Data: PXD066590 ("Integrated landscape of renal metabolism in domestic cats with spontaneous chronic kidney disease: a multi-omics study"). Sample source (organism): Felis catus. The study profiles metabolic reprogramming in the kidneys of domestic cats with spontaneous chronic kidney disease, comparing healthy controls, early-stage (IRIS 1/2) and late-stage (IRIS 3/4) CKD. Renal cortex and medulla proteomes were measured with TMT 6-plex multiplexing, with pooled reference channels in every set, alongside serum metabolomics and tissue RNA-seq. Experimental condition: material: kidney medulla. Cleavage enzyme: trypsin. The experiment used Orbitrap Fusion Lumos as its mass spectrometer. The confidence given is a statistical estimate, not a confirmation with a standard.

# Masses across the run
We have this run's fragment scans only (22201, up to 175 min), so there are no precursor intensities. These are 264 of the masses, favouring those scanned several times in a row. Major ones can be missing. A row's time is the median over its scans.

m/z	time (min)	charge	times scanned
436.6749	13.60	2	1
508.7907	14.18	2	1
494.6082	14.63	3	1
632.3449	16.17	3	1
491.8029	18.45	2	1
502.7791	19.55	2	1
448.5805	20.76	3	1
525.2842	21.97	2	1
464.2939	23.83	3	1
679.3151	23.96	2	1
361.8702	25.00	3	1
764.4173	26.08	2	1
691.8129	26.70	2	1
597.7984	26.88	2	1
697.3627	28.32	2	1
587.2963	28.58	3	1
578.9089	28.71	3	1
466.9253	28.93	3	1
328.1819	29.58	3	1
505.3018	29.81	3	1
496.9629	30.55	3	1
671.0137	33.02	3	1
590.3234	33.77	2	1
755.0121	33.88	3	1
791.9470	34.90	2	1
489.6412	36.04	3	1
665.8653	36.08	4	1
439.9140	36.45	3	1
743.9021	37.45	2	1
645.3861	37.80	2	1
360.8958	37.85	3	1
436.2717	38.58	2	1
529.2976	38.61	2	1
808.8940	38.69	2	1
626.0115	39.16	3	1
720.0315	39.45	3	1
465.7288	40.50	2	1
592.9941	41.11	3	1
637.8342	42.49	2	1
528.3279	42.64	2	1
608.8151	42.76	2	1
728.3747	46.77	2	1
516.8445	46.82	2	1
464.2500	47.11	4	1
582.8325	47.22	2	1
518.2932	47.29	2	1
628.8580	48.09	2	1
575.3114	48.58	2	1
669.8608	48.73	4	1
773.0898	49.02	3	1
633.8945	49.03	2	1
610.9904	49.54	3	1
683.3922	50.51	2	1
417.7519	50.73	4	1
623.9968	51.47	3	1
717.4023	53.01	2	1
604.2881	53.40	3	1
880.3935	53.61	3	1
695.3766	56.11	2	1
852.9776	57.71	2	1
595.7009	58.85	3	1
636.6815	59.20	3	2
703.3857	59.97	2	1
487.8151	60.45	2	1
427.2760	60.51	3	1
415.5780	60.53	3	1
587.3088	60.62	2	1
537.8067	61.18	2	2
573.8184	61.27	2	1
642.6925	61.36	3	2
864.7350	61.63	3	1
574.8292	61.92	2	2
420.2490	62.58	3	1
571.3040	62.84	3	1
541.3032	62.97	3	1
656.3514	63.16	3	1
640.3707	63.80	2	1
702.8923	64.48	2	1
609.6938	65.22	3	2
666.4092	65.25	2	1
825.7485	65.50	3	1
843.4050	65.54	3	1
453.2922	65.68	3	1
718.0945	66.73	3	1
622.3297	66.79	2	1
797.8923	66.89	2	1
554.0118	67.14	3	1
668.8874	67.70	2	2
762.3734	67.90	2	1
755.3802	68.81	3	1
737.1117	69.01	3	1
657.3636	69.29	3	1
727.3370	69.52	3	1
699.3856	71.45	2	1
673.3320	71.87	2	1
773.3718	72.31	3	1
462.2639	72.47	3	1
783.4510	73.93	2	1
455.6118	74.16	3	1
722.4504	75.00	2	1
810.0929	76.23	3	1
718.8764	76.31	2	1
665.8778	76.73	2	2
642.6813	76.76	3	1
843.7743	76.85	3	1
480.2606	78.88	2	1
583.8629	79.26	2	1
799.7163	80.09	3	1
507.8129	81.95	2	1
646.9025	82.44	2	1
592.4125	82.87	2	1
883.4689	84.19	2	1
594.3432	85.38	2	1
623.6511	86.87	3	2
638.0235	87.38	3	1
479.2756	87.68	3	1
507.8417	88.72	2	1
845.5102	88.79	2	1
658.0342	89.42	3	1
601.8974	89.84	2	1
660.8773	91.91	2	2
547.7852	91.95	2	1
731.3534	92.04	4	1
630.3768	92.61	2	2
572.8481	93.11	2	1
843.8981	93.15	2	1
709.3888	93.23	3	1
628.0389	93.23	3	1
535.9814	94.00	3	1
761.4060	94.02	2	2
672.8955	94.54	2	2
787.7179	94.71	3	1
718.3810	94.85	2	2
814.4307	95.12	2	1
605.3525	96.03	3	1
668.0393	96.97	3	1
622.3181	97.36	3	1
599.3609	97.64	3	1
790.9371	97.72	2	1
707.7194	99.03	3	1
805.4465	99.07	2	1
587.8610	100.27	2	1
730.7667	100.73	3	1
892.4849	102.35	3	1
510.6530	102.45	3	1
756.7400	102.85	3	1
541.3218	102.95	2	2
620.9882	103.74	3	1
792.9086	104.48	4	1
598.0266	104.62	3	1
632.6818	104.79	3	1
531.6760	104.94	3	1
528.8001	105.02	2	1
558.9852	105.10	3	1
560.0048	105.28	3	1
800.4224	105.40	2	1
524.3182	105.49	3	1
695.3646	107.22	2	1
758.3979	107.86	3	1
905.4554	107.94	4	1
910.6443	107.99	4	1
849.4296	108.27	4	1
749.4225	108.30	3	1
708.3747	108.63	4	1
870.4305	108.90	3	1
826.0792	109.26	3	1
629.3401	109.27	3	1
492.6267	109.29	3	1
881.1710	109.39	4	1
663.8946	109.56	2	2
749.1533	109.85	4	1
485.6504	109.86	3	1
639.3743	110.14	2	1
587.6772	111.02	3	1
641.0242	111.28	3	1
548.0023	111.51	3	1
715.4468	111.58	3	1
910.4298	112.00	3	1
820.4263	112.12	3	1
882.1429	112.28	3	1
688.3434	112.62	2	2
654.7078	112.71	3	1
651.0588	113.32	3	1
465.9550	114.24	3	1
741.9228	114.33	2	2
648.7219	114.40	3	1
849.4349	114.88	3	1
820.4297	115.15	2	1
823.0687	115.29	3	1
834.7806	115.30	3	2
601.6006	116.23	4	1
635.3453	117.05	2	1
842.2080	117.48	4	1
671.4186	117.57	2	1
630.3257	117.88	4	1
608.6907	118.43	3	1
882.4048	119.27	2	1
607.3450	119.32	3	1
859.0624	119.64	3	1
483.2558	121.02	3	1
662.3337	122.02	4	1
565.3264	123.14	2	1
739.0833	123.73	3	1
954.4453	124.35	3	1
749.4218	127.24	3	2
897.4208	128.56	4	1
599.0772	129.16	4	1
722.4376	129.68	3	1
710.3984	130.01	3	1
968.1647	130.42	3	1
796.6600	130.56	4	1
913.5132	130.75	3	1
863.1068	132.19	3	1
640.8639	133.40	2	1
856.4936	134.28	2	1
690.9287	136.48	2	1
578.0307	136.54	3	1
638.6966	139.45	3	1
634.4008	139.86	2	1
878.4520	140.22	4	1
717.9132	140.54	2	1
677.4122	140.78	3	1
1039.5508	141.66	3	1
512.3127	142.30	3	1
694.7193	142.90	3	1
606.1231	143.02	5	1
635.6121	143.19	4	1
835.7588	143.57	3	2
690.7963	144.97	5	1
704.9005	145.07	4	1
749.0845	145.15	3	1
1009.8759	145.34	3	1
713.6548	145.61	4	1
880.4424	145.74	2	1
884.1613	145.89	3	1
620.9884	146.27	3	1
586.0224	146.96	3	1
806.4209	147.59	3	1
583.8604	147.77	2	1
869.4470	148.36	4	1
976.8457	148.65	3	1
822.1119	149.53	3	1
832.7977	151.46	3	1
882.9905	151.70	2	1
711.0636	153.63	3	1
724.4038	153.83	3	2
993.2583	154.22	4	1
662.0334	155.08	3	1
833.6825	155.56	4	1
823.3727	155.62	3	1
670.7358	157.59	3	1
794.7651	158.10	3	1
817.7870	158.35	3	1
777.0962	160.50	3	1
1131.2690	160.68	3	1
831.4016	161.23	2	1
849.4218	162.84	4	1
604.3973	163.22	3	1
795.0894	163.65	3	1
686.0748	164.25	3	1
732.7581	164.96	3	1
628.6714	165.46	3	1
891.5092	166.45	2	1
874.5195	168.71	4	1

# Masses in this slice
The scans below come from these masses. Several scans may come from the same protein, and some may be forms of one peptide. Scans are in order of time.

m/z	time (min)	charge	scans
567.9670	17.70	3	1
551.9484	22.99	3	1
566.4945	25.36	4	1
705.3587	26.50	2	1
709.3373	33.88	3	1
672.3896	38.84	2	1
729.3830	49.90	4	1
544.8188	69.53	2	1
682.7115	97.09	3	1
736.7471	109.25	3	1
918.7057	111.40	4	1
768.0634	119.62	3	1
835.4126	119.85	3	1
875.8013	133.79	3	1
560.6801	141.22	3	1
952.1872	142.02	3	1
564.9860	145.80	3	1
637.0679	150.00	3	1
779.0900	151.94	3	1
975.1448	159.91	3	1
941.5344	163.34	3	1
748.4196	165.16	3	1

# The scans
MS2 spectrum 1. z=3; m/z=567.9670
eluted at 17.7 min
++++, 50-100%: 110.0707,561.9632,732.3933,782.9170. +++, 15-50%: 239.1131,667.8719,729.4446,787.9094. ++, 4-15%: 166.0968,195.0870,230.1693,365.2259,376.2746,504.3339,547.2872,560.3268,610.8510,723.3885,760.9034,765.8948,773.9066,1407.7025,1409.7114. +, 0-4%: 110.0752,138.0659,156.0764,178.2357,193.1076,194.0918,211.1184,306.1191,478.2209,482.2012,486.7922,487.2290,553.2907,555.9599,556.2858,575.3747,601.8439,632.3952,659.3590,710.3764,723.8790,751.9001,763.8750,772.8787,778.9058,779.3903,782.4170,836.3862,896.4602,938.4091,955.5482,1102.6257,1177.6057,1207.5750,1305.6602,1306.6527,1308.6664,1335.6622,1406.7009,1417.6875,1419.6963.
First choice: HTENTFSRPGAGAK(tmt), very strong, 99%
Peaks accounted for: 110.07 imm H, 211.12 a2, 230.17 tag ion, 239.11 b2, 365.23 y6++, 376.27 y1, 478.22 b8-H2O++, 482.20 b4, 486.79 y8++, 487.23 b8++, 504.33 y3, 560.33 y9++, 561.96 p-H2O+++, 575.37 y4, 601.84 y10-H2O++, 610.85 y10++, 632.40 y5, 659.36 y11-NH3++, 667.87 y11++, 723.39 y12-H2O++, 723.88 y12-NH3++, 729.44 y6, 732.39 y12++, 773.91 y13-H2O++, 782.92 y13++, 955.55 y8-NH3, 1102.63 y9-NH3

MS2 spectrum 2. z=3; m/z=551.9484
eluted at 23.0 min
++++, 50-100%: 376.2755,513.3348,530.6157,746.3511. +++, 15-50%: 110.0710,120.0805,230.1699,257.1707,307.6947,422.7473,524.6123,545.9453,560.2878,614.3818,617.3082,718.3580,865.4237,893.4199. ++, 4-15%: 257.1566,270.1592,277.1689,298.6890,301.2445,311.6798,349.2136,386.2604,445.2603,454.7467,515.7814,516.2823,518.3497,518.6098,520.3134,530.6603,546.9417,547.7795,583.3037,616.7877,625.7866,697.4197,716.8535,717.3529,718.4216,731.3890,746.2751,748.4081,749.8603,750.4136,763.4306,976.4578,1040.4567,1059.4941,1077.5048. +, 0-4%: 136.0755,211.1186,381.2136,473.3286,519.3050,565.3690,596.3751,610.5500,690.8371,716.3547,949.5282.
First choice: (tmt)-SQN(deam)GEFM(ox)THK(tmt), very strong, 99%
Peaks accounted for: 110.07 imm H, 120.08 imm F, 230.17 tag ion, 257.17 y2++, 298.69 y3-H2O++, 307.69 y3++, 349.21 y4-CH4SO++, 376.28 y1, 381.21 y4++, 422.75 y5-CH4SO++, 445.26 b2, 454.75 y5++, 513.33 y2, 515.78 y7-CH4SO++, 516.28 y7-CH4SO++ isotope, 530.62 p-CH4SO+++, 545.95 p-H2O+++, 547.78 y7++, 560.29 b3, 596.38 y3-H2O, 614.38 y3, 617.31 b4, 697.42 y4-CH4SO, 718.36 a5, 746.35 b5, 865.42 a6, 893.42 b6, 976.46 b7-CH4SO, 1040.46 b7, 1077.50 b8-CH4SO

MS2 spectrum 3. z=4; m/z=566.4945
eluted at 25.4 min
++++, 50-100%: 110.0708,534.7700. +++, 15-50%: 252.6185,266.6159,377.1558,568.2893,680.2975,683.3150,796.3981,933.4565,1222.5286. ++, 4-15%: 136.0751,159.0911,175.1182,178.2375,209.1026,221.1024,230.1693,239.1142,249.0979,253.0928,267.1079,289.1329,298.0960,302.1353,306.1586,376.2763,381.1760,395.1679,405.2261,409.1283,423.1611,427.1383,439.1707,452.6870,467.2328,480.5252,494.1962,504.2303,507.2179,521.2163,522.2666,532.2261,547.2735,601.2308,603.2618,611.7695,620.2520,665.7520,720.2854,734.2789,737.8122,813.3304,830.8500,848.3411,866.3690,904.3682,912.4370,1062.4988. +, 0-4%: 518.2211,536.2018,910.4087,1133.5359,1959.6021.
First choice: HEQHAWDHC(cam)EHLDYVMR, very strong, 99%
Peaks accounted for: 110.07 imm H, 136.08 imm Y, 159.09 imm W, 175.12 y1, 209.10 HA internal, 239.11 a2, 249.10 b2-H2O, 253.09 DH internal, 266.62 b4++, 267.11 b2, 289.13 y2-NH3, 298.10 HC(cam) internal, 302.14 b5++, 306.16 y2, 377.16 b3-H2O, 395.17 b3, 405.23 y3, 409.13 HC(cam)E-H2O internal, 427.14 HC(cam)E internal, 439.17 WDH internal, 452.69 b7++, 467.23 y7++, 504.23 a4, 521.22 b8++, 532.23 b4, 568.29 y4, 601.23 b9++, 603.26 b5, 611.77 y9++, 620.25 b14+++, 665.75 b10++, 680.30 y10++, 683.32 y5, 734.28 b11++, 737.81 y11++, 796.40 y6, 830.85 y12++, 848.34 b13++, 866.37 y13++, 904.37 b7, 933.46 y7, 1062.50 y8, 1222.53 y9

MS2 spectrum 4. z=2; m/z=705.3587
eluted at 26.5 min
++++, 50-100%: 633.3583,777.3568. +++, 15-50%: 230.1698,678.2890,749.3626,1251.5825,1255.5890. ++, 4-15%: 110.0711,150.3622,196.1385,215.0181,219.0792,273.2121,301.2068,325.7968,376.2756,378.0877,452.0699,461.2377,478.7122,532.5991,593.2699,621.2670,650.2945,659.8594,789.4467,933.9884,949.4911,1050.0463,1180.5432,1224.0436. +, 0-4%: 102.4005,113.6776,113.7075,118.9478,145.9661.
First choice: (tmt)-AC(cam)C(cam)GVPC(cam)K(tmt), very strong, 99%
Peaks accounted for: 230.17 tag ion, 273.21 a1, 301.21 b1, 376.28 y1, 378.09 C(cam)C(cam)G internal, 461.24 b2, 593.27 a3, 621.27 b3, 633.36 y3, 650.29 a4, 678.29 b4, 749.36 a5, 777.36 b5, 789.45 y5

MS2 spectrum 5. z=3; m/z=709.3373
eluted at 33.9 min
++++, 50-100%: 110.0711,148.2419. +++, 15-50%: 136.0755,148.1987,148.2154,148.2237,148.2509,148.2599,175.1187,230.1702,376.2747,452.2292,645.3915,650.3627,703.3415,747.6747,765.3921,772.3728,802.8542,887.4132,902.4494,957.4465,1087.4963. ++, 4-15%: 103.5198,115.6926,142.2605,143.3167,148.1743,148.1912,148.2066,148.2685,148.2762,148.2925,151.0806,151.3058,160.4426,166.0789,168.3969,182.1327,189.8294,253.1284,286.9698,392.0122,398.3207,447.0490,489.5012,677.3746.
First choice: (tmt)-SYYENAEHHDAGFSIR isolated at M+1, strong, 90%
Peaks accounted for: 110.07 imm H, 136.08 imm Y, 175.12 y1, 230.17 tag ion, 650.36 y6, 765.39 y7, 772.37 b4, 902.45 y8, 957.45 b6

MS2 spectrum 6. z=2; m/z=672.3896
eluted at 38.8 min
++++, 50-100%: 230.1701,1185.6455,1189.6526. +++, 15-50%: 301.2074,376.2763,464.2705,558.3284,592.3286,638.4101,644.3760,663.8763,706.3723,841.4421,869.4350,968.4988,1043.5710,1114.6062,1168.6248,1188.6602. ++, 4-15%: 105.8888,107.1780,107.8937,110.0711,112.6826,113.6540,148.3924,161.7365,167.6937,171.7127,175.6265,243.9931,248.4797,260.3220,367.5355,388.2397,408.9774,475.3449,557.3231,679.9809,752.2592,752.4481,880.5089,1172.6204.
First choice: (tmt)-AYQNYVK(tmt), very strong, 99%
Peaks accounted for: 230.17 tag ion, 301.21 b1, 376.28 y1, 464.27 b2, 475.34 y2, 592.33 b3, 638.41 y3, 663.88 p-NH3++, 706.37 b4, 752.45 y4, 841.44 a5, 869.44 b5, 880.51 y5, 968.50 b6, 1043.57 y6

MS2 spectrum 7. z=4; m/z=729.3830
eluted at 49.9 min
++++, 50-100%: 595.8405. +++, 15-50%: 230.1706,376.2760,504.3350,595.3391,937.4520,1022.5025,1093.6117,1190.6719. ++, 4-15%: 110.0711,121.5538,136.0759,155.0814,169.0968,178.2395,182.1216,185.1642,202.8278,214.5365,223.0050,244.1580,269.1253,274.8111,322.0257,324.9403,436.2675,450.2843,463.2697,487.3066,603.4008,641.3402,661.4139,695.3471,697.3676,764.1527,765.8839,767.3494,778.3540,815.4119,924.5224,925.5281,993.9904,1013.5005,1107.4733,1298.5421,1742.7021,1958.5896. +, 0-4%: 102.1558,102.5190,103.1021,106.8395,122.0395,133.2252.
First choice: VLQHYQEC(cam)DK(tmt)VEDLGPGNVQK(tmt), strong, 90%
Peaks accounted for: 110.07 imm H, 136.08 imm Y, 185.16 a2, 230.17 tag ion, 244.16 y2-NH3++, 269.13 PGN internal, 376.28 y1, 436.27 y6++, 487.31 y2-NH3, 504.34 y2, 603.40 y3, 641.34 b5, 765.88 b10++, 815.41 b11++, 937.45 b13++, 993.99 b14++, 1013.50 b15-H2O++, 1022.50 b15++

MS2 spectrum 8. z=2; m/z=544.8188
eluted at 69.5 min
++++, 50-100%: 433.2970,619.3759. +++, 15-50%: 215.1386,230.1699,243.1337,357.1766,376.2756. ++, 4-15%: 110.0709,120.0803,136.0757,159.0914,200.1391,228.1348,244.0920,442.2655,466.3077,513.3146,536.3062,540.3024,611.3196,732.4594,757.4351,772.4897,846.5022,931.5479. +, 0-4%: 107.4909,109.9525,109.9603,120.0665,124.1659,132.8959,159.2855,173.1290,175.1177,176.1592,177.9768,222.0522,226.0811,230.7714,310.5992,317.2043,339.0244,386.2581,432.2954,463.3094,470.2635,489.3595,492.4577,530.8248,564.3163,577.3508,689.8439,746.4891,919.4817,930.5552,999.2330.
First choice: LENLWGK(tmt), strong, 95%
Peaks accounted for: 159.09 imm W, 200.14 NL-CO internal, 215.14 a2, 226.08 EN-H2O internal, 228.13 NL internal, 230.17 tag ion, 243.13 b2, 244.09 EN internal, 357.18 b3, 376.28 y1, 433.30 y2, 442.27 a4, 470.26 b4, 536.31 p-NH3++, 619.38 y3, 732.46 y4, 846.50 y5

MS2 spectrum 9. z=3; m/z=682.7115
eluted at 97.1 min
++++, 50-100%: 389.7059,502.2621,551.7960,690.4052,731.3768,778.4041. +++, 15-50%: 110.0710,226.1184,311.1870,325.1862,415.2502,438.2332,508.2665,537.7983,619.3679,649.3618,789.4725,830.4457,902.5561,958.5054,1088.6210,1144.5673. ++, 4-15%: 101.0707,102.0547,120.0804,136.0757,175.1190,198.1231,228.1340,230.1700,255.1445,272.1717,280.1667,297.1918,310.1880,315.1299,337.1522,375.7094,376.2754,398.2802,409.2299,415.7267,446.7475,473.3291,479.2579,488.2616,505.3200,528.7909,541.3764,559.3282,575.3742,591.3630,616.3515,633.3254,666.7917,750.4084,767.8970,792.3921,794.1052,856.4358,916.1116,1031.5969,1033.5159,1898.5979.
First choice: (tmt)-ELSGDVQGELVAPLHPR, very strong, 99%
Peaks accounted for: 101.07 imm Q, 102.05 imm E, 110.07 imm H, 175.12 y1, 228.13 VQ internal, 230.17 tag ion, 255.14 y2-NH3, 272.17 y2, 310.19 y5++, 315.13 QGE internal, 409.23 y3, 559.33 b3, 616.35 b4, 619.37 y5, 690.41 y6, 731.38 b5, 789.47 y7, 830.45 b6, 902.56 y8, 958.51 b7, 1031.60 y9, 1088.62 y10, 1144.57 b9

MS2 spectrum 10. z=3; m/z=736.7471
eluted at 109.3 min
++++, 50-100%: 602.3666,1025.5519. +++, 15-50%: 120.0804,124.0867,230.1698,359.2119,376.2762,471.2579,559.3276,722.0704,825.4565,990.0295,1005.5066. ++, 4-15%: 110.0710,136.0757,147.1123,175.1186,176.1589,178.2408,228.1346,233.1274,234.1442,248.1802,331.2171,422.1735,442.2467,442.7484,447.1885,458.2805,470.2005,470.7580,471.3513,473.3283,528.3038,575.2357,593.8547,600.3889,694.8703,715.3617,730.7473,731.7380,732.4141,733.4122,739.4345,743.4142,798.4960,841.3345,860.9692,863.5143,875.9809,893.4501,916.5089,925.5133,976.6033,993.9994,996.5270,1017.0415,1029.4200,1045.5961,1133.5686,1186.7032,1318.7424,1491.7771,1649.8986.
First choice: (tmt)-EVTPSFDQVIK(tmt)ETTR, very strong, 99%
Peaks accounted for: 120.08 imm F, 175.12 y1, 228.13 QV internal, 230.17 tag ion, 331.22 a1, 359.21 b1, 447.19 PSFD internal, 458.28 b2, 471.35 IK(tmt) internal, 559.33 b3, 593.85 y8-NH3++, 600.39 IK(tmt)E internal, 602.37 y8++, 730.75 p-H2O+++, 733.41 y10++, 743.41 b5, 825.46 y12++, 863.51 y5, 875.98 y13++, 916.51 b12++, 925.51 y14++, 976.60 y6, 1005.51 b7, 1133.57 b8, 1186.70 y8-NH3, 1318.74 y9, 1649.90 y12

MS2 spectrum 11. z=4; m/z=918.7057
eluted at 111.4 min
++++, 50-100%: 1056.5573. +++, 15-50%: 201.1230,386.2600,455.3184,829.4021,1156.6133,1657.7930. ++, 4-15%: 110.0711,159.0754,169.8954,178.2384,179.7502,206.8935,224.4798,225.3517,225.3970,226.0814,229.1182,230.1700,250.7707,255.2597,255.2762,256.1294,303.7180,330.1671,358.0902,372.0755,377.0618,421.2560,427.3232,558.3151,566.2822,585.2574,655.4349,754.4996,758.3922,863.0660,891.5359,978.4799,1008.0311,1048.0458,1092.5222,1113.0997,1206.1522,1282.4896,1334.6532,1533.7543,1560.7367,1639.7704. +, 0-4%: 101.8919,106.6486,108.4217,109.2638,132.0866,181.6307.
First choice: (tmt)-VRRSYNSIFTTSN(deam)EEPDPDPVQELTYDLR, very weak, 20%; alternatively (tmt)-VRRSYN(deam)SIFTTSNEEPDPDPVQELTYDLR, very weak, 20%; alternatively none of these, weak, 60%
Fragments explained for the first candidate: 230.17 tag ion, 566.28 y4, 829.40 y14++, 891.54 b5, 1560.74 y13, 1639.77 y14-H2O, 1657.79 y14

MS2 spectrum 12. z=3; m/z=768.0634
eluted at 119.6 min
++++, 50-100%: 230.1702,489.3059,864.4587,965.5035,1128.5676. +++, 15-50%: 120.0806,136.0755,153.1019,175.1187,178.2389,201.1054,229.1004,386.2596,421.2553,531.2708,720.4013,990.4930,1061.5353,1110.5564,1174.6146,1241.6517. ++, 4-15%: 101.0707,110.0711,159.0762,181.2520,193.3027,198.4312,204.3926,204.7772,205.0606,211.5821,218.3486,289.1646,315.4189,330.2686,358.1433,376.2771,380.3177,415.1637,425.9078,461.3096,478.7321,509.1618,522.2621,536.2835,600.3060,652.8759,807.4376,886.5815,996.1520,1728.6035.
First choice: MK(tmt)PMEGSALYTGSALDFVR, very strong, 99%
Peaks accounted for: 120.08 imm F, 136.08 imm Y, 159.08 SA internal, 175.12 y1, 201.11 PM-CO internal, 229.10 PM internal, 230.17 tag ion, 358.14 PME internal, 415.16 PMEG internal, 421.26 y3, 461.31 a2, 489.31 b2, 522.26 b8-H2O++, 531.27 b8++, 536.28 y4, 720.40 y6, 807.44 y7, 864.46 y8, 965.50 y9, 990.49 b7, 1061.54 b8, 1110.56 y10-H2O, 1128.57 y10, 1174.61 b9, 1241.65 y11

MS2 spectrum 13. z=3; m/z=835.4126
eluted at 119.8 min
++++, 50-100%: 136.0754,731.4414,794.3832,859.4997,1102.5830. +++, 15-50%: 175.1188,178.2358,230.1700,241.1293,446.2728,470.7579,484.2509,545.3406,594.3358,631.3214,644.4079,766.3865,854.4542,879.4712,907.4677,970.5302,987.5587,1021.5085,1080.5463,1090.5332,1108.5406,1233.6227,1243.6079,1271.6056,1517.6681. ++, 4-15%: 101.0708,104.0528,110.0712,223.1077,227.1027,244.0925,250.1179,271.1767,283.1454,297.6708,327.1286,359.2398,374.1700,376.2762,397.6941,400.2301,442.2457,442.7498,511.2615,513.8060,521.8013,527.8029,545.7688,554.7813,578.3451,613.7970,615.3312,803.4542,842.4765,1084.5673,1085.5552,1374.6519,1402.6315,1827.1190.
First choice: TRPEFYLNSYMDQQSVVSAIR, very strong, 99%
Peaks accounted for: 101.07 imm Q, 104.05 imm M, 136.08 imm Y, 175.12 y1, 227.10 PE internal, 241.13 b2-NH3, 244.09 DQ internal, 271.18 y2-NH3, 359.24 y3, 374.17 PEF internal, 397.69 b6++, 446.27 y4, 484.25 b4, 511.26 b8++, 545.34 y5, 545.77 b9-H2O++, 631.32 b5, 644.41 y6, 731.44 y7, 766.39 a6, 794.38 b6, 842.48 y8-NH3, 859.50 y8, 879.47 a7, 907.47 b7, 970.53 y9-NH3, 987.56 y9, 1021.51 b8, 1080.55 a9, 1084.57 y10-H2O, 1085.56 y10-NH3, 1090.53 b9-H2O, 1102.58 y10, 1108.54 b9, 1233.62 y11, 1243.61 a10, 1271.61 b10, 1517.67 b12

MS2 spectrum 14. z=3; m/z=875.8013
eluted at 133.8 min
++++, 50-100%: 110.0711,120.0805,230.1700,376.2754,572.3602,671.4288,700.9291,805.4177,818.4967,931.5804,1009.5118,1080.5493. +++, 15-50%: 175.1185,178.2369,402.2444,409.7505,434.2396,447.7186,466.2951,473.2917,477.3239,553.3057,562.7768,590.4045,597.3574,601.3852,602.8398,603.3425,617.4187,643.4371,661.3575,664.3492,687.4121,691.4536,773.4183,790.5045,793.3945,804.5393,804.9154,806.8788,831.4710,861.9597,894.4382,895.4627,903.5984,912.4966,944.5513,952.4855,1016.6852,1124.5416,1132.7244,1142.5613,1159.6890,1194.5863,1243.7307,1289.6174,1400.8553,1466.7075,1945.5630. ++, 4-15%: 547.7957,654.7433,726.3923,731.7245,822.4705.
First choice: K(tmt)DVVFLIDGSQNAGPEFQYIR, very strong, 99%
Peaks accounted for: 120.08 imm F, 175.12 y1, 230.17 tag ion, 409.75 b5++, 434.24 y3-NH3, 466.30 b6++, 473.29 b2, 572.36 b3, 643.44 a4, 671.43 b4, 726.39 y5, 773.42 b12++, 790.50 a5, 818.50 b5, 931.58 b6, 952.49 y7, 1009.51 y8, 1080.55 y9, 1159.69 b8, 1194.59 y10, 1466.71 y13

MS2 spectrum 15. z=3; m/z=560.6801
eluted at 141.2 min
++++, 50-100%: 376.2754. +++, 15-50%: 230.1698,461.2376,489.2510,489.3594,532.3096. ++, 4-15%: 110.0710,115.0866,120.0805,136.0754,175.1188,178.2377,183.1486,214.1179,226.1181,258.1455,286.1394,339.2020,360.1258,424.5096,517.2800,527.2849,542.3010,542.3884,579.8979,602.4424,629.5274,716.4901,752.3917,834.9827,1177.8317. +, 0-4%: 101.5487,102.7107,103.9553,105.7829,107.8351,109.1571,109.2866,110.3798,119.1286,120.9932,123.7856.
First choice: IGDLQPQIVNLLK(tmt), very strong, 99%
Peaks accounted for: 214.12 VN internal, 226.12 QP internal, 230.17 tag ion, 258.15 a3, 286.14 b3, 339.20 LQP internal, 376.28 y1, 489.36 y2, 527.28 b5, 602.44 y3, 716.49 y4, 752.39 b7

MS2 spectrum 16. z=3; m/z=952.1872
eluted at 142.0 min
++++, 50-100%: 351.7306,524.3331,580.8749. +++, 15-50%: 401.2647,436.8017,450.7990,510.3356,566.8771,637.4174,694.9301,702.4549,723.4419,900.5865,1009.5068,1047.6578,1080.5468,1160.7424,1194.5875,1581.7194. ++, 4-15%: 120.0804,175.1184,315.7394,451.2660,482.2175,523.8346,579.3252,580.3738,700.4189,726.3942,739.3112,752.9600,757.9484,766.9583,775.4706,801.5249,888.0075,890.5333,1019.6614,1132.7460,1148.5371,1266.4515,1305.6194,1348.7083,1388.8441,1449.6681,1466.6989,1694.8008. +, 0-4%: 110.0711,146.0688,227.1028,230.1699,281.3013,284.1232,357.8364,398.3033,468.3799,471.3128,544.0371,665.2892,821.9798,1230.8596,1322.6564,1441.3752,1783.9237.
Relative to scan 14, this peptide measures about 229.16 Da heavier. The peaks in common include that scan's y1, y5, y8, y9, y10 and y13. Moved by the same mass, divided by the ion's charge: scan 14's b2 to 702.45, b3 to 801.52, b4 to 900.59, b5 to 1047.66, b5++ to 524.33.
First choice: (tmt)-K(tmt)DVVFLIDGSQNAGPEFQYIR, very strong, 99%
Peaks accounted for: 120.08 imm F, 175.12 y1, 227.10 PE internal, 230.17 tag ion, 284.12 GPE internal, 351.73 b2++, 401.26 b3++, 450.80 b4++, 451.27 y3, 524.33 b5++, 579.33 y4, 580.87 b6++, 637.42 b7++, 665.29 PEFQY internal, 694.93 b8++, 702.45 b2, 723.44 b9++, 726.39 y5, 757.95 b10-H2O++, 766.96 b10++, 801.52 b3, 821.98 b11-H2O++, 888.01 b12++, 900.59 b4, 1009.51 y8, 1019.66 a5, 1047.66 b5, 1080.55 y9, 1132.75 a6, 1160.74 b6, 1194.59 y10, 1305.62 y11-NH3, 1322.66 y11, 1388.84 b8, 1449.67 y13-NH3, 1466.70 y13, 1581.72 y14, 1694.80 y15

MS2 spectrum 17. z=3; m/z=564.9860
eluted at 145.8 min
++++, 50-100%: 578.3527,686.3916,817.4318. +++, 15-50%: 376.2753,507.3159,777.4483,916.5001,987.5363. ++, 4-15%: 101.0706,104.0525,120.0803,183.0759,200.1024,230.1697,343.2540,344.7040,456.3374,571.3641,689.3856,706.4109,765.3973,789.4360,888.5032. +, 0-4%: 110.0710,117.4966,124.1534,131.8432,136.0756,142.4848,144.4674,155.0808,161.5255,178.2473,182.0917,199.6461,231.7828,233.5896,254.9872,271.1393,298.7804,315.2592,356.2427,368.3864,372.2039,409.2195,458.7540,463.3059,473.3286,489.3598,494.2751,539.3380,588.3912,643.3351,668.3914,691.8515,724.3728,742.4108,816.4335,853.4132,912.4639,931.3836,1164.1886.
First choice: (tmt)-LIDDMVAQAMK(tmt), very strong, 99%
Peaks accounted for: 101.07 imm Q, 104.05 imm M, 200.10 AQ internal, 230.17 tag ion, 271.14 AQA internal, 315.26 a1, 343.25 b1, 376.28 y1, 456.34 b2, 507.32 y2, 571.36 b3, 578.35 y3, 686.39 b4, 689.39 y4-NH3, 706.41 y4, 777.45 y5, 789.44 a5, 817.43 b5, 888.50 a6, 916.50 b6, 987.54 b7

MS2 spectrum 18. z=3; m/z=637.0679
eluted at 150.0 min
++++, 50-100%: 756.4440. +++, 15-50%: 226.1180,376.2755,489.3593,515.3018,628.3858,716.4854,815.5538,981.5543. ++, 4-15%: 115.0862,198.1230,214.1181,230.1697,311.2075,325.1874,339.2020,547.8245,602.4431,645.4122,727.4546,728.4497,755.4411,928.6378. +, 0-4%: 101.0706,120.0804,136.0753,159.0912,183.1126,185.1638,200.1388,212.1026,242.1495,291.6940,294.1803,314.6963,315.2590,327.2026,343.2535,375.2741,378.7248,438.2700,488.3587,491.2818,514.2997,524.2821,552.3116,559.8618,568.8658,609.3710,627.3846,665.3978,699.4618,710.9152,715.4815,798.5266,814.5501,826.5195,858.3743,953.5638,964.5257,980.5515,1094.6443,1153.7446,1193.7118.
Against scan 15, the neutral mass is about 229.16 Da heavier. Shared peaks include scan 15's y1, y2, y3 and y4. Moved by the same mass: scan 15's b3 to 515.30, b5 to 756.44, b7 to 981.55.
First choice: (tmt)-IGDLQPQIVNLLK(tmt), very strong, 99%
Peaks accounted for: 101.07 imm Q, 198.12 QP-CO internal, 214.12 VN internal, 226.12 QP internal, 230.17 tag ion, 242.15 LQ internal, 315.26 a1, 327.20 IVN internal, 339.20 LQP internal, 343.25 b1, 376.28 y1, 438.27 PQIV internal, 489.36 y2, 515.30 b3, 552.31 PQIVN internal, 568.87 y8-NH3++, 602.44 y3, 628.39 b4, 665.40 PQIVNL internal, 699.46 y4-NH3, 716.49 y4, 728.45 a5, 756.44 b5, 798.53 y5-NH3, 815.55 y5, 928.64 y6, 953.56 a7, 964.53 b7-NH3, 981.55 b7, 1094.64 b8, 1153.74 y8, 1193.71 b9

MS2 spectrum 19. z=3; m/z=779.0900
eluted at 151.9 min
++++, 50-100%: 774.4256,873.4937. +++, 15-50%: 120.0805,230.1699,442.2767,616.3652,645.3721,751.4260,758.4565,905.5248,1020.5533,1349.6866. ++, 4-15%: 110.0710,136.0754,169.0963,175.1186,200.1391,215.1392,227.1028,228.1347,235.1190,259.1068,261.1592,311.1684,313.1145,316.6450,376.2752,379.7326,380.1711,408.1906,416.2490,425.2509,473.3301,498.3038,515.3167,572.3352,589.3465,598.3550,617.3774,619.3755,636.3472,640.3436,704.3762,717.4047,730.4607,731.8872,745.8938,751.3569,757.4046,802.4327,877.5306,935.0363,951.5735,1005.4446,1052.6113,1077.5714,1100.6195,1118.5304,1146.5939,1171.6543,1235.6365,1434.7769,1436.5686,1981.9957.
First choice: RDILFLFDGSANLVGQFPAVR, very strong, 99%
Peaks accounted for: 120.08 imm F, 169.10 PA internal, 175.12 y1, 200.14 NL-CO internal, 228.13 NL internal, 261.16 LF internal, 379.73 b6++, 425.25 y4-NH3, 442.28 y4, 498.30 b4, 589.35 y5, 617.38 a5, 645.37 b5, 717.40 y6, 730.46 a6, 731.89 b13++, 757.40 y7-NH3, 758.46 b6, 774.43 y7, 873.49 y8, 877.53 a7, 905.52 b7, 1020.55 b8, 1077.57 b9, 1100.62 y10, 1146.59 b10-H2O, 1171.65 y11, 1235.64 b11, 1349.69 b12

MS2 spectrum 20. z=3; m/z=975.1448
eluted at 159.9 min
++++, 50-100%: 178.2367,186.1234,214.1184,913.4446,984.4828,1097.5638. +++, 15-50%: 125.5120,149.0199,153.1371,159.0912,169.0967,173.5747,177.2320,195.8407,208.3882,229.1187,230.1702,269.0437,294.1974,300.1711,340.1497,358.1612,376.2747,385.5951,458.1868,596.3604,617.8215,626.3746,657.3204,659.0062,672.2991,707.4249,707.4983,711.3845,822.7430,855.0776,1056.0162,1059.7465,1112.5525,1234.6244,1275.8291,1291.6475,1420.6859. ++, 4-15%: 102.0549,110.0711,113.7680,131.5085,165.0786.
First choice: NVEDIELWLYEVEGHLASDDYGK(tmt), very strong, 99%
Peaks accounted for: 102.05 imm E, 110.07 imm H, 159.09 imm W, 186.12 a2, 214.12 b2, 229.12 VE internal, 230.17 tag ion, 300.17 LW internal, 340.15 EDI-H2O internal, 358.16 EDI internal, 376.27 y1, 458.19 b4, 596.36 y3, 617.82 y9++, 711.38 y4, 913.44 y6, 984.48 y7, 1056.02 y16++, 1097.56 y8, 1112.55 b9, 1234.62 y9, 1291.65 y10, 1420.69 y11

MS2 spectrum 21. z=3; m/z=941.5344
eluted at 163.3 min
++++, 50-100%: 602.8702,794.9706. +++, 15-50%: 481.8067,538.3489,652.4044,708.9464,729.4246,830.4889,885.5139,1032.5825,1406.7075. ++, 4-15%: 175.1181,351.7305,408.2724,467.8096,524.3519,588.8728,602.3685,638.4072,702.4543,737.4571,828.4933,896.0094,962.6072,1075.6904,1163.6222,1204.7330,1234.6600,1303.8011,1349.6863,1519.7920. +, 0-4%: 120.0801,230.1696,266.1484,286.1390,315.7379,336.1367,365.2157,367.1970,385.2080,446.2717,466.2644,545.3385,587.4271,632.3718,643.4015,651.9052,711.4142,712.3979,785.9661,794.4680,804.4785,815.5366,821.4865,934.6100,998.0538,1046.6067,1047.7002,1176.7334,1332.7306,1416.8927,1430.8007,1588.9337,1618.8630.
First choice: (tmt)-K(tmt)DLFLEVLGDAMFGVPSVTVAR, very strong, 99%
Peaks accounted for: 120.08 imm F, 175.12 y1, 230.17 tag ion, 286.14 LGD internal, 336.14 MFG internal, 351.73 b2++, 365.22 y7++, 385.21 VLGD internal, 408.27 b3++, 446.27 y4, 481.81 b4++, 538.35 b5++, 545.34 y5, 587.43 b1, 602.87 b6++, 632.37 y6, 643.40 b7-H2O++, 652.40 b7++, 702.45 b2, 708.95 b8++, 711.41 y7-H2O, 712.40 y7-NH3, 729.42 y7, 737.46 b9++, 785.97 b10-H2O++, 794.97 b10++, 815.54 b3, 821.49 b11-H2O++, 828.49 y8, 830.49 b11++, 885.51 y9, 896.01 b12++, 934.61 a4, 962.61 b4, 998.05 b14++, 1032.58 y10, 1047.70 a5, 1075.69 b5, 1163.62 y11, 1176.73 a6, 1204.73 b6, 1234.66 y12, 1303.80 b7, 1349.69 y13, 1406.71 y14, 1416.89 b8, 1519.79 y15, 1588.93 b10, 1618.86 y16

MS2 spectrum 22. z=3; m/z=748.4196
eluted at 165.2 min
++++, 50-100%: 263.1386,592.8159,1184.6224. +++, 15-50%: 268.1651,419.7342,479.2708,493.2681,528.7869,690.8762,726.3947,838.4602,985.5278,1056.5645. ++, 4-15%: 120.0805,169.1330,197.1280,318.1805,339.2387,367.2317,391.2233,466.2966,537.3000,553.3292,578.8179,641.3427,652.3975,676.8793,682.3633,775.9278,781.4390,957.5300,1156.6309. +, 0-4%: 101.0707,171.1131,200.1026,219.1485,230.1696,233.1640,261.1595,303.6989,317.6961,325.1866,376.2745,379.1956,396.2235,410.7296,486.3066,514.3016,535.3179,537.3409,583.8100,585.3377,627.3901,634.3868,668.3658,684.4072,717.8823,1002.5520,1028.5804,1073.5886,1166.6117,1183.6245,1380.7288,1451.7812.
First choice: (tmt)-HVSVEGFAQPVAVFLGIPF, very strong, 99%
Peaks accounted for: 101.07 imm Q, 120.08 imm F, 169.13 PV-CO internal, 171.11 VA internal, 197.13 PV internal, 200.10 AQ internal, 230.17 tag ion, 233.16 FL-CO internal, 261.16 FL internal, 263.14 y2, 268.17 b3-H2O++, 317.70 b4-H2O++, 318.18 AVF internal, 325.19 QPV internal, 367.23 b1, 391.22 b5++, 396.22 AQPV internal, 410.73 b6-H2O++, 419.73 b6++, 466.30 b2, 493.27 b7++, 514.30 PVAVF internal, 528.79 b8++, 535.32 b3-H2O, 553.33 b3, 583.81 b9-H2O++, 592.82 b9++, 627.39 PVAVFL internal, 634.39 b4-H2O, 641.34 b10++, 652.40 b4, 682.36 b11-NH3++, 690.88 b11++, 717.88 b12-NH3++, 726.39 b12++, 775.93 b13++, 781.44 b5, 838.46 b6, 957.53 a7, 985.53 b7, 1056.56 b8, 1156.63 a9, 1166.61 b9-H2O, 1184.62 b9, 1451.78 b12

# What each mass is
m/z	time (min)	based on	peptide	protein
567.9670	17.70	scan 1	HTENTFSRPGAGAK(tmt)	CALD1
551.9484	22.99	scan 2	(tmt)-SQN(deam)GEFM(ox)THK(tmt)	CALD1
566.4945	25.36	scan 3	HEQHAWDHC(cam)EHLDYVMR	NDUFB7
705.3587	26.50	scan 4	(tmt)-AC(cam)C(cam)GVPC(cam)K(tmt)	COL6A3
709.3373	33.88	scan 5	(tmt)-SYYENAEHHDAGFSIR isolated at M+1	PLEKHG3
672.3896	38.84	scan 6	(tmt)-AYQNYVK(tmt)	MME
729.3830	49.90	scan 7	VLQHYQEC(cam)DK(tmt)VEDLGPGNVQK(tmt)	MTCH2
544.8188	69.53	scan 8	LENLWGK(tmt)	LGALS3
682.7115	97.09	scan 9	(tmt)-ELSGDVQGELVAPLHPR	PLEKHG3
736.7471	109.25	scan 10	(tmt)-EVTPSFDQVIK(tmt)ETTR	MTCH2
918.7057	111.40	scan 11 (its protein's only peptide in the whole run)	(tmt)-VRRSYNSIFTTSN(deam)EEPDPDPVQELTYDLR (only a guess)	WDR11, if the peptide is right (rests on one peptide)
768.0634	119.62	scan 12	MK(tmt)PMEGSALYTGSALDFVR	COL6A3
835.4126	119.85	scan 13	TRPEFYLNSYMDQQSVVSAIR	COL6A3
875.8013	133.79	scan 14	K(tmt)DVVFLIDGSQNAGPEFQYIR	COL6A3
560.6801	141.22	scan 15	IGDLQPQIVNLLK(tmt)	COL6A3
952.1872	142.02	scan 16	(tmt)-K(tmt)DVVFLIDGSQNAGPEFQYIR	COL6A3
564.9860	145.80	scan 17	(tmt)-LIDDMVAQAMK(tmt)	IDH1
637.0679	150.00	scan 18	(tmt)-IGDLQPQIVNLLK(tmt)	COL6A3
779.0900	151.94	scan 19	RDILFLFDGSANLVGQFPAVR	COL6A3
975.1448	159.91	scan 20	NVEDIELWLYEVEGHLASDDYGK(tmt)	SPTAN1
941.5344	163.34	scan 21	(tmt)-K(tmt)DLFLEVLGDAMFGVPSVTVAR	CES-K1
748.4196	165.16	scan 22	(tmt)-HVSVEGFAQPVAVFLGIPF	CES-K1

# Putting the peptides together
- Scans 1 and 2: 2 peptides of Caldesmon 1 (CALD1, A0ABI7WYJ1). These scans cover residues 489-498 and 501-514 of its 790 residues.
- Scans 4, 12, 13, 14, 15, 16, 18 and 19: 6 peptides of Collagen type VI alpha 3 chain (COL6A3, A0ABI7X184). These scans cover residues 309-327, 630-650, 796-808, 870-890, 1026-1046 and 1822-1829 of its 2972 residues.
- Scans 5 and 9: 2 peptides of Pleckstrin homology and RhoGEF domain containing G3 (PLEKHG3, A0ABI8A828). These scans cover residues 952-967 and 1120-1136 of its 1445 residues.
- Scans 7 and 10: 2 peptides of Mitochondrial carrier 2 (MTCH2, A0ABI7YAP6). These scans cover residues 91-126 of its 303 residues.
- Scans 21 and 22: 2 peptides of Carboxylic ester hydrolase (CES-K1, Q766D7). These scans cover residues 38-56 and 413-434 of its 566 residues.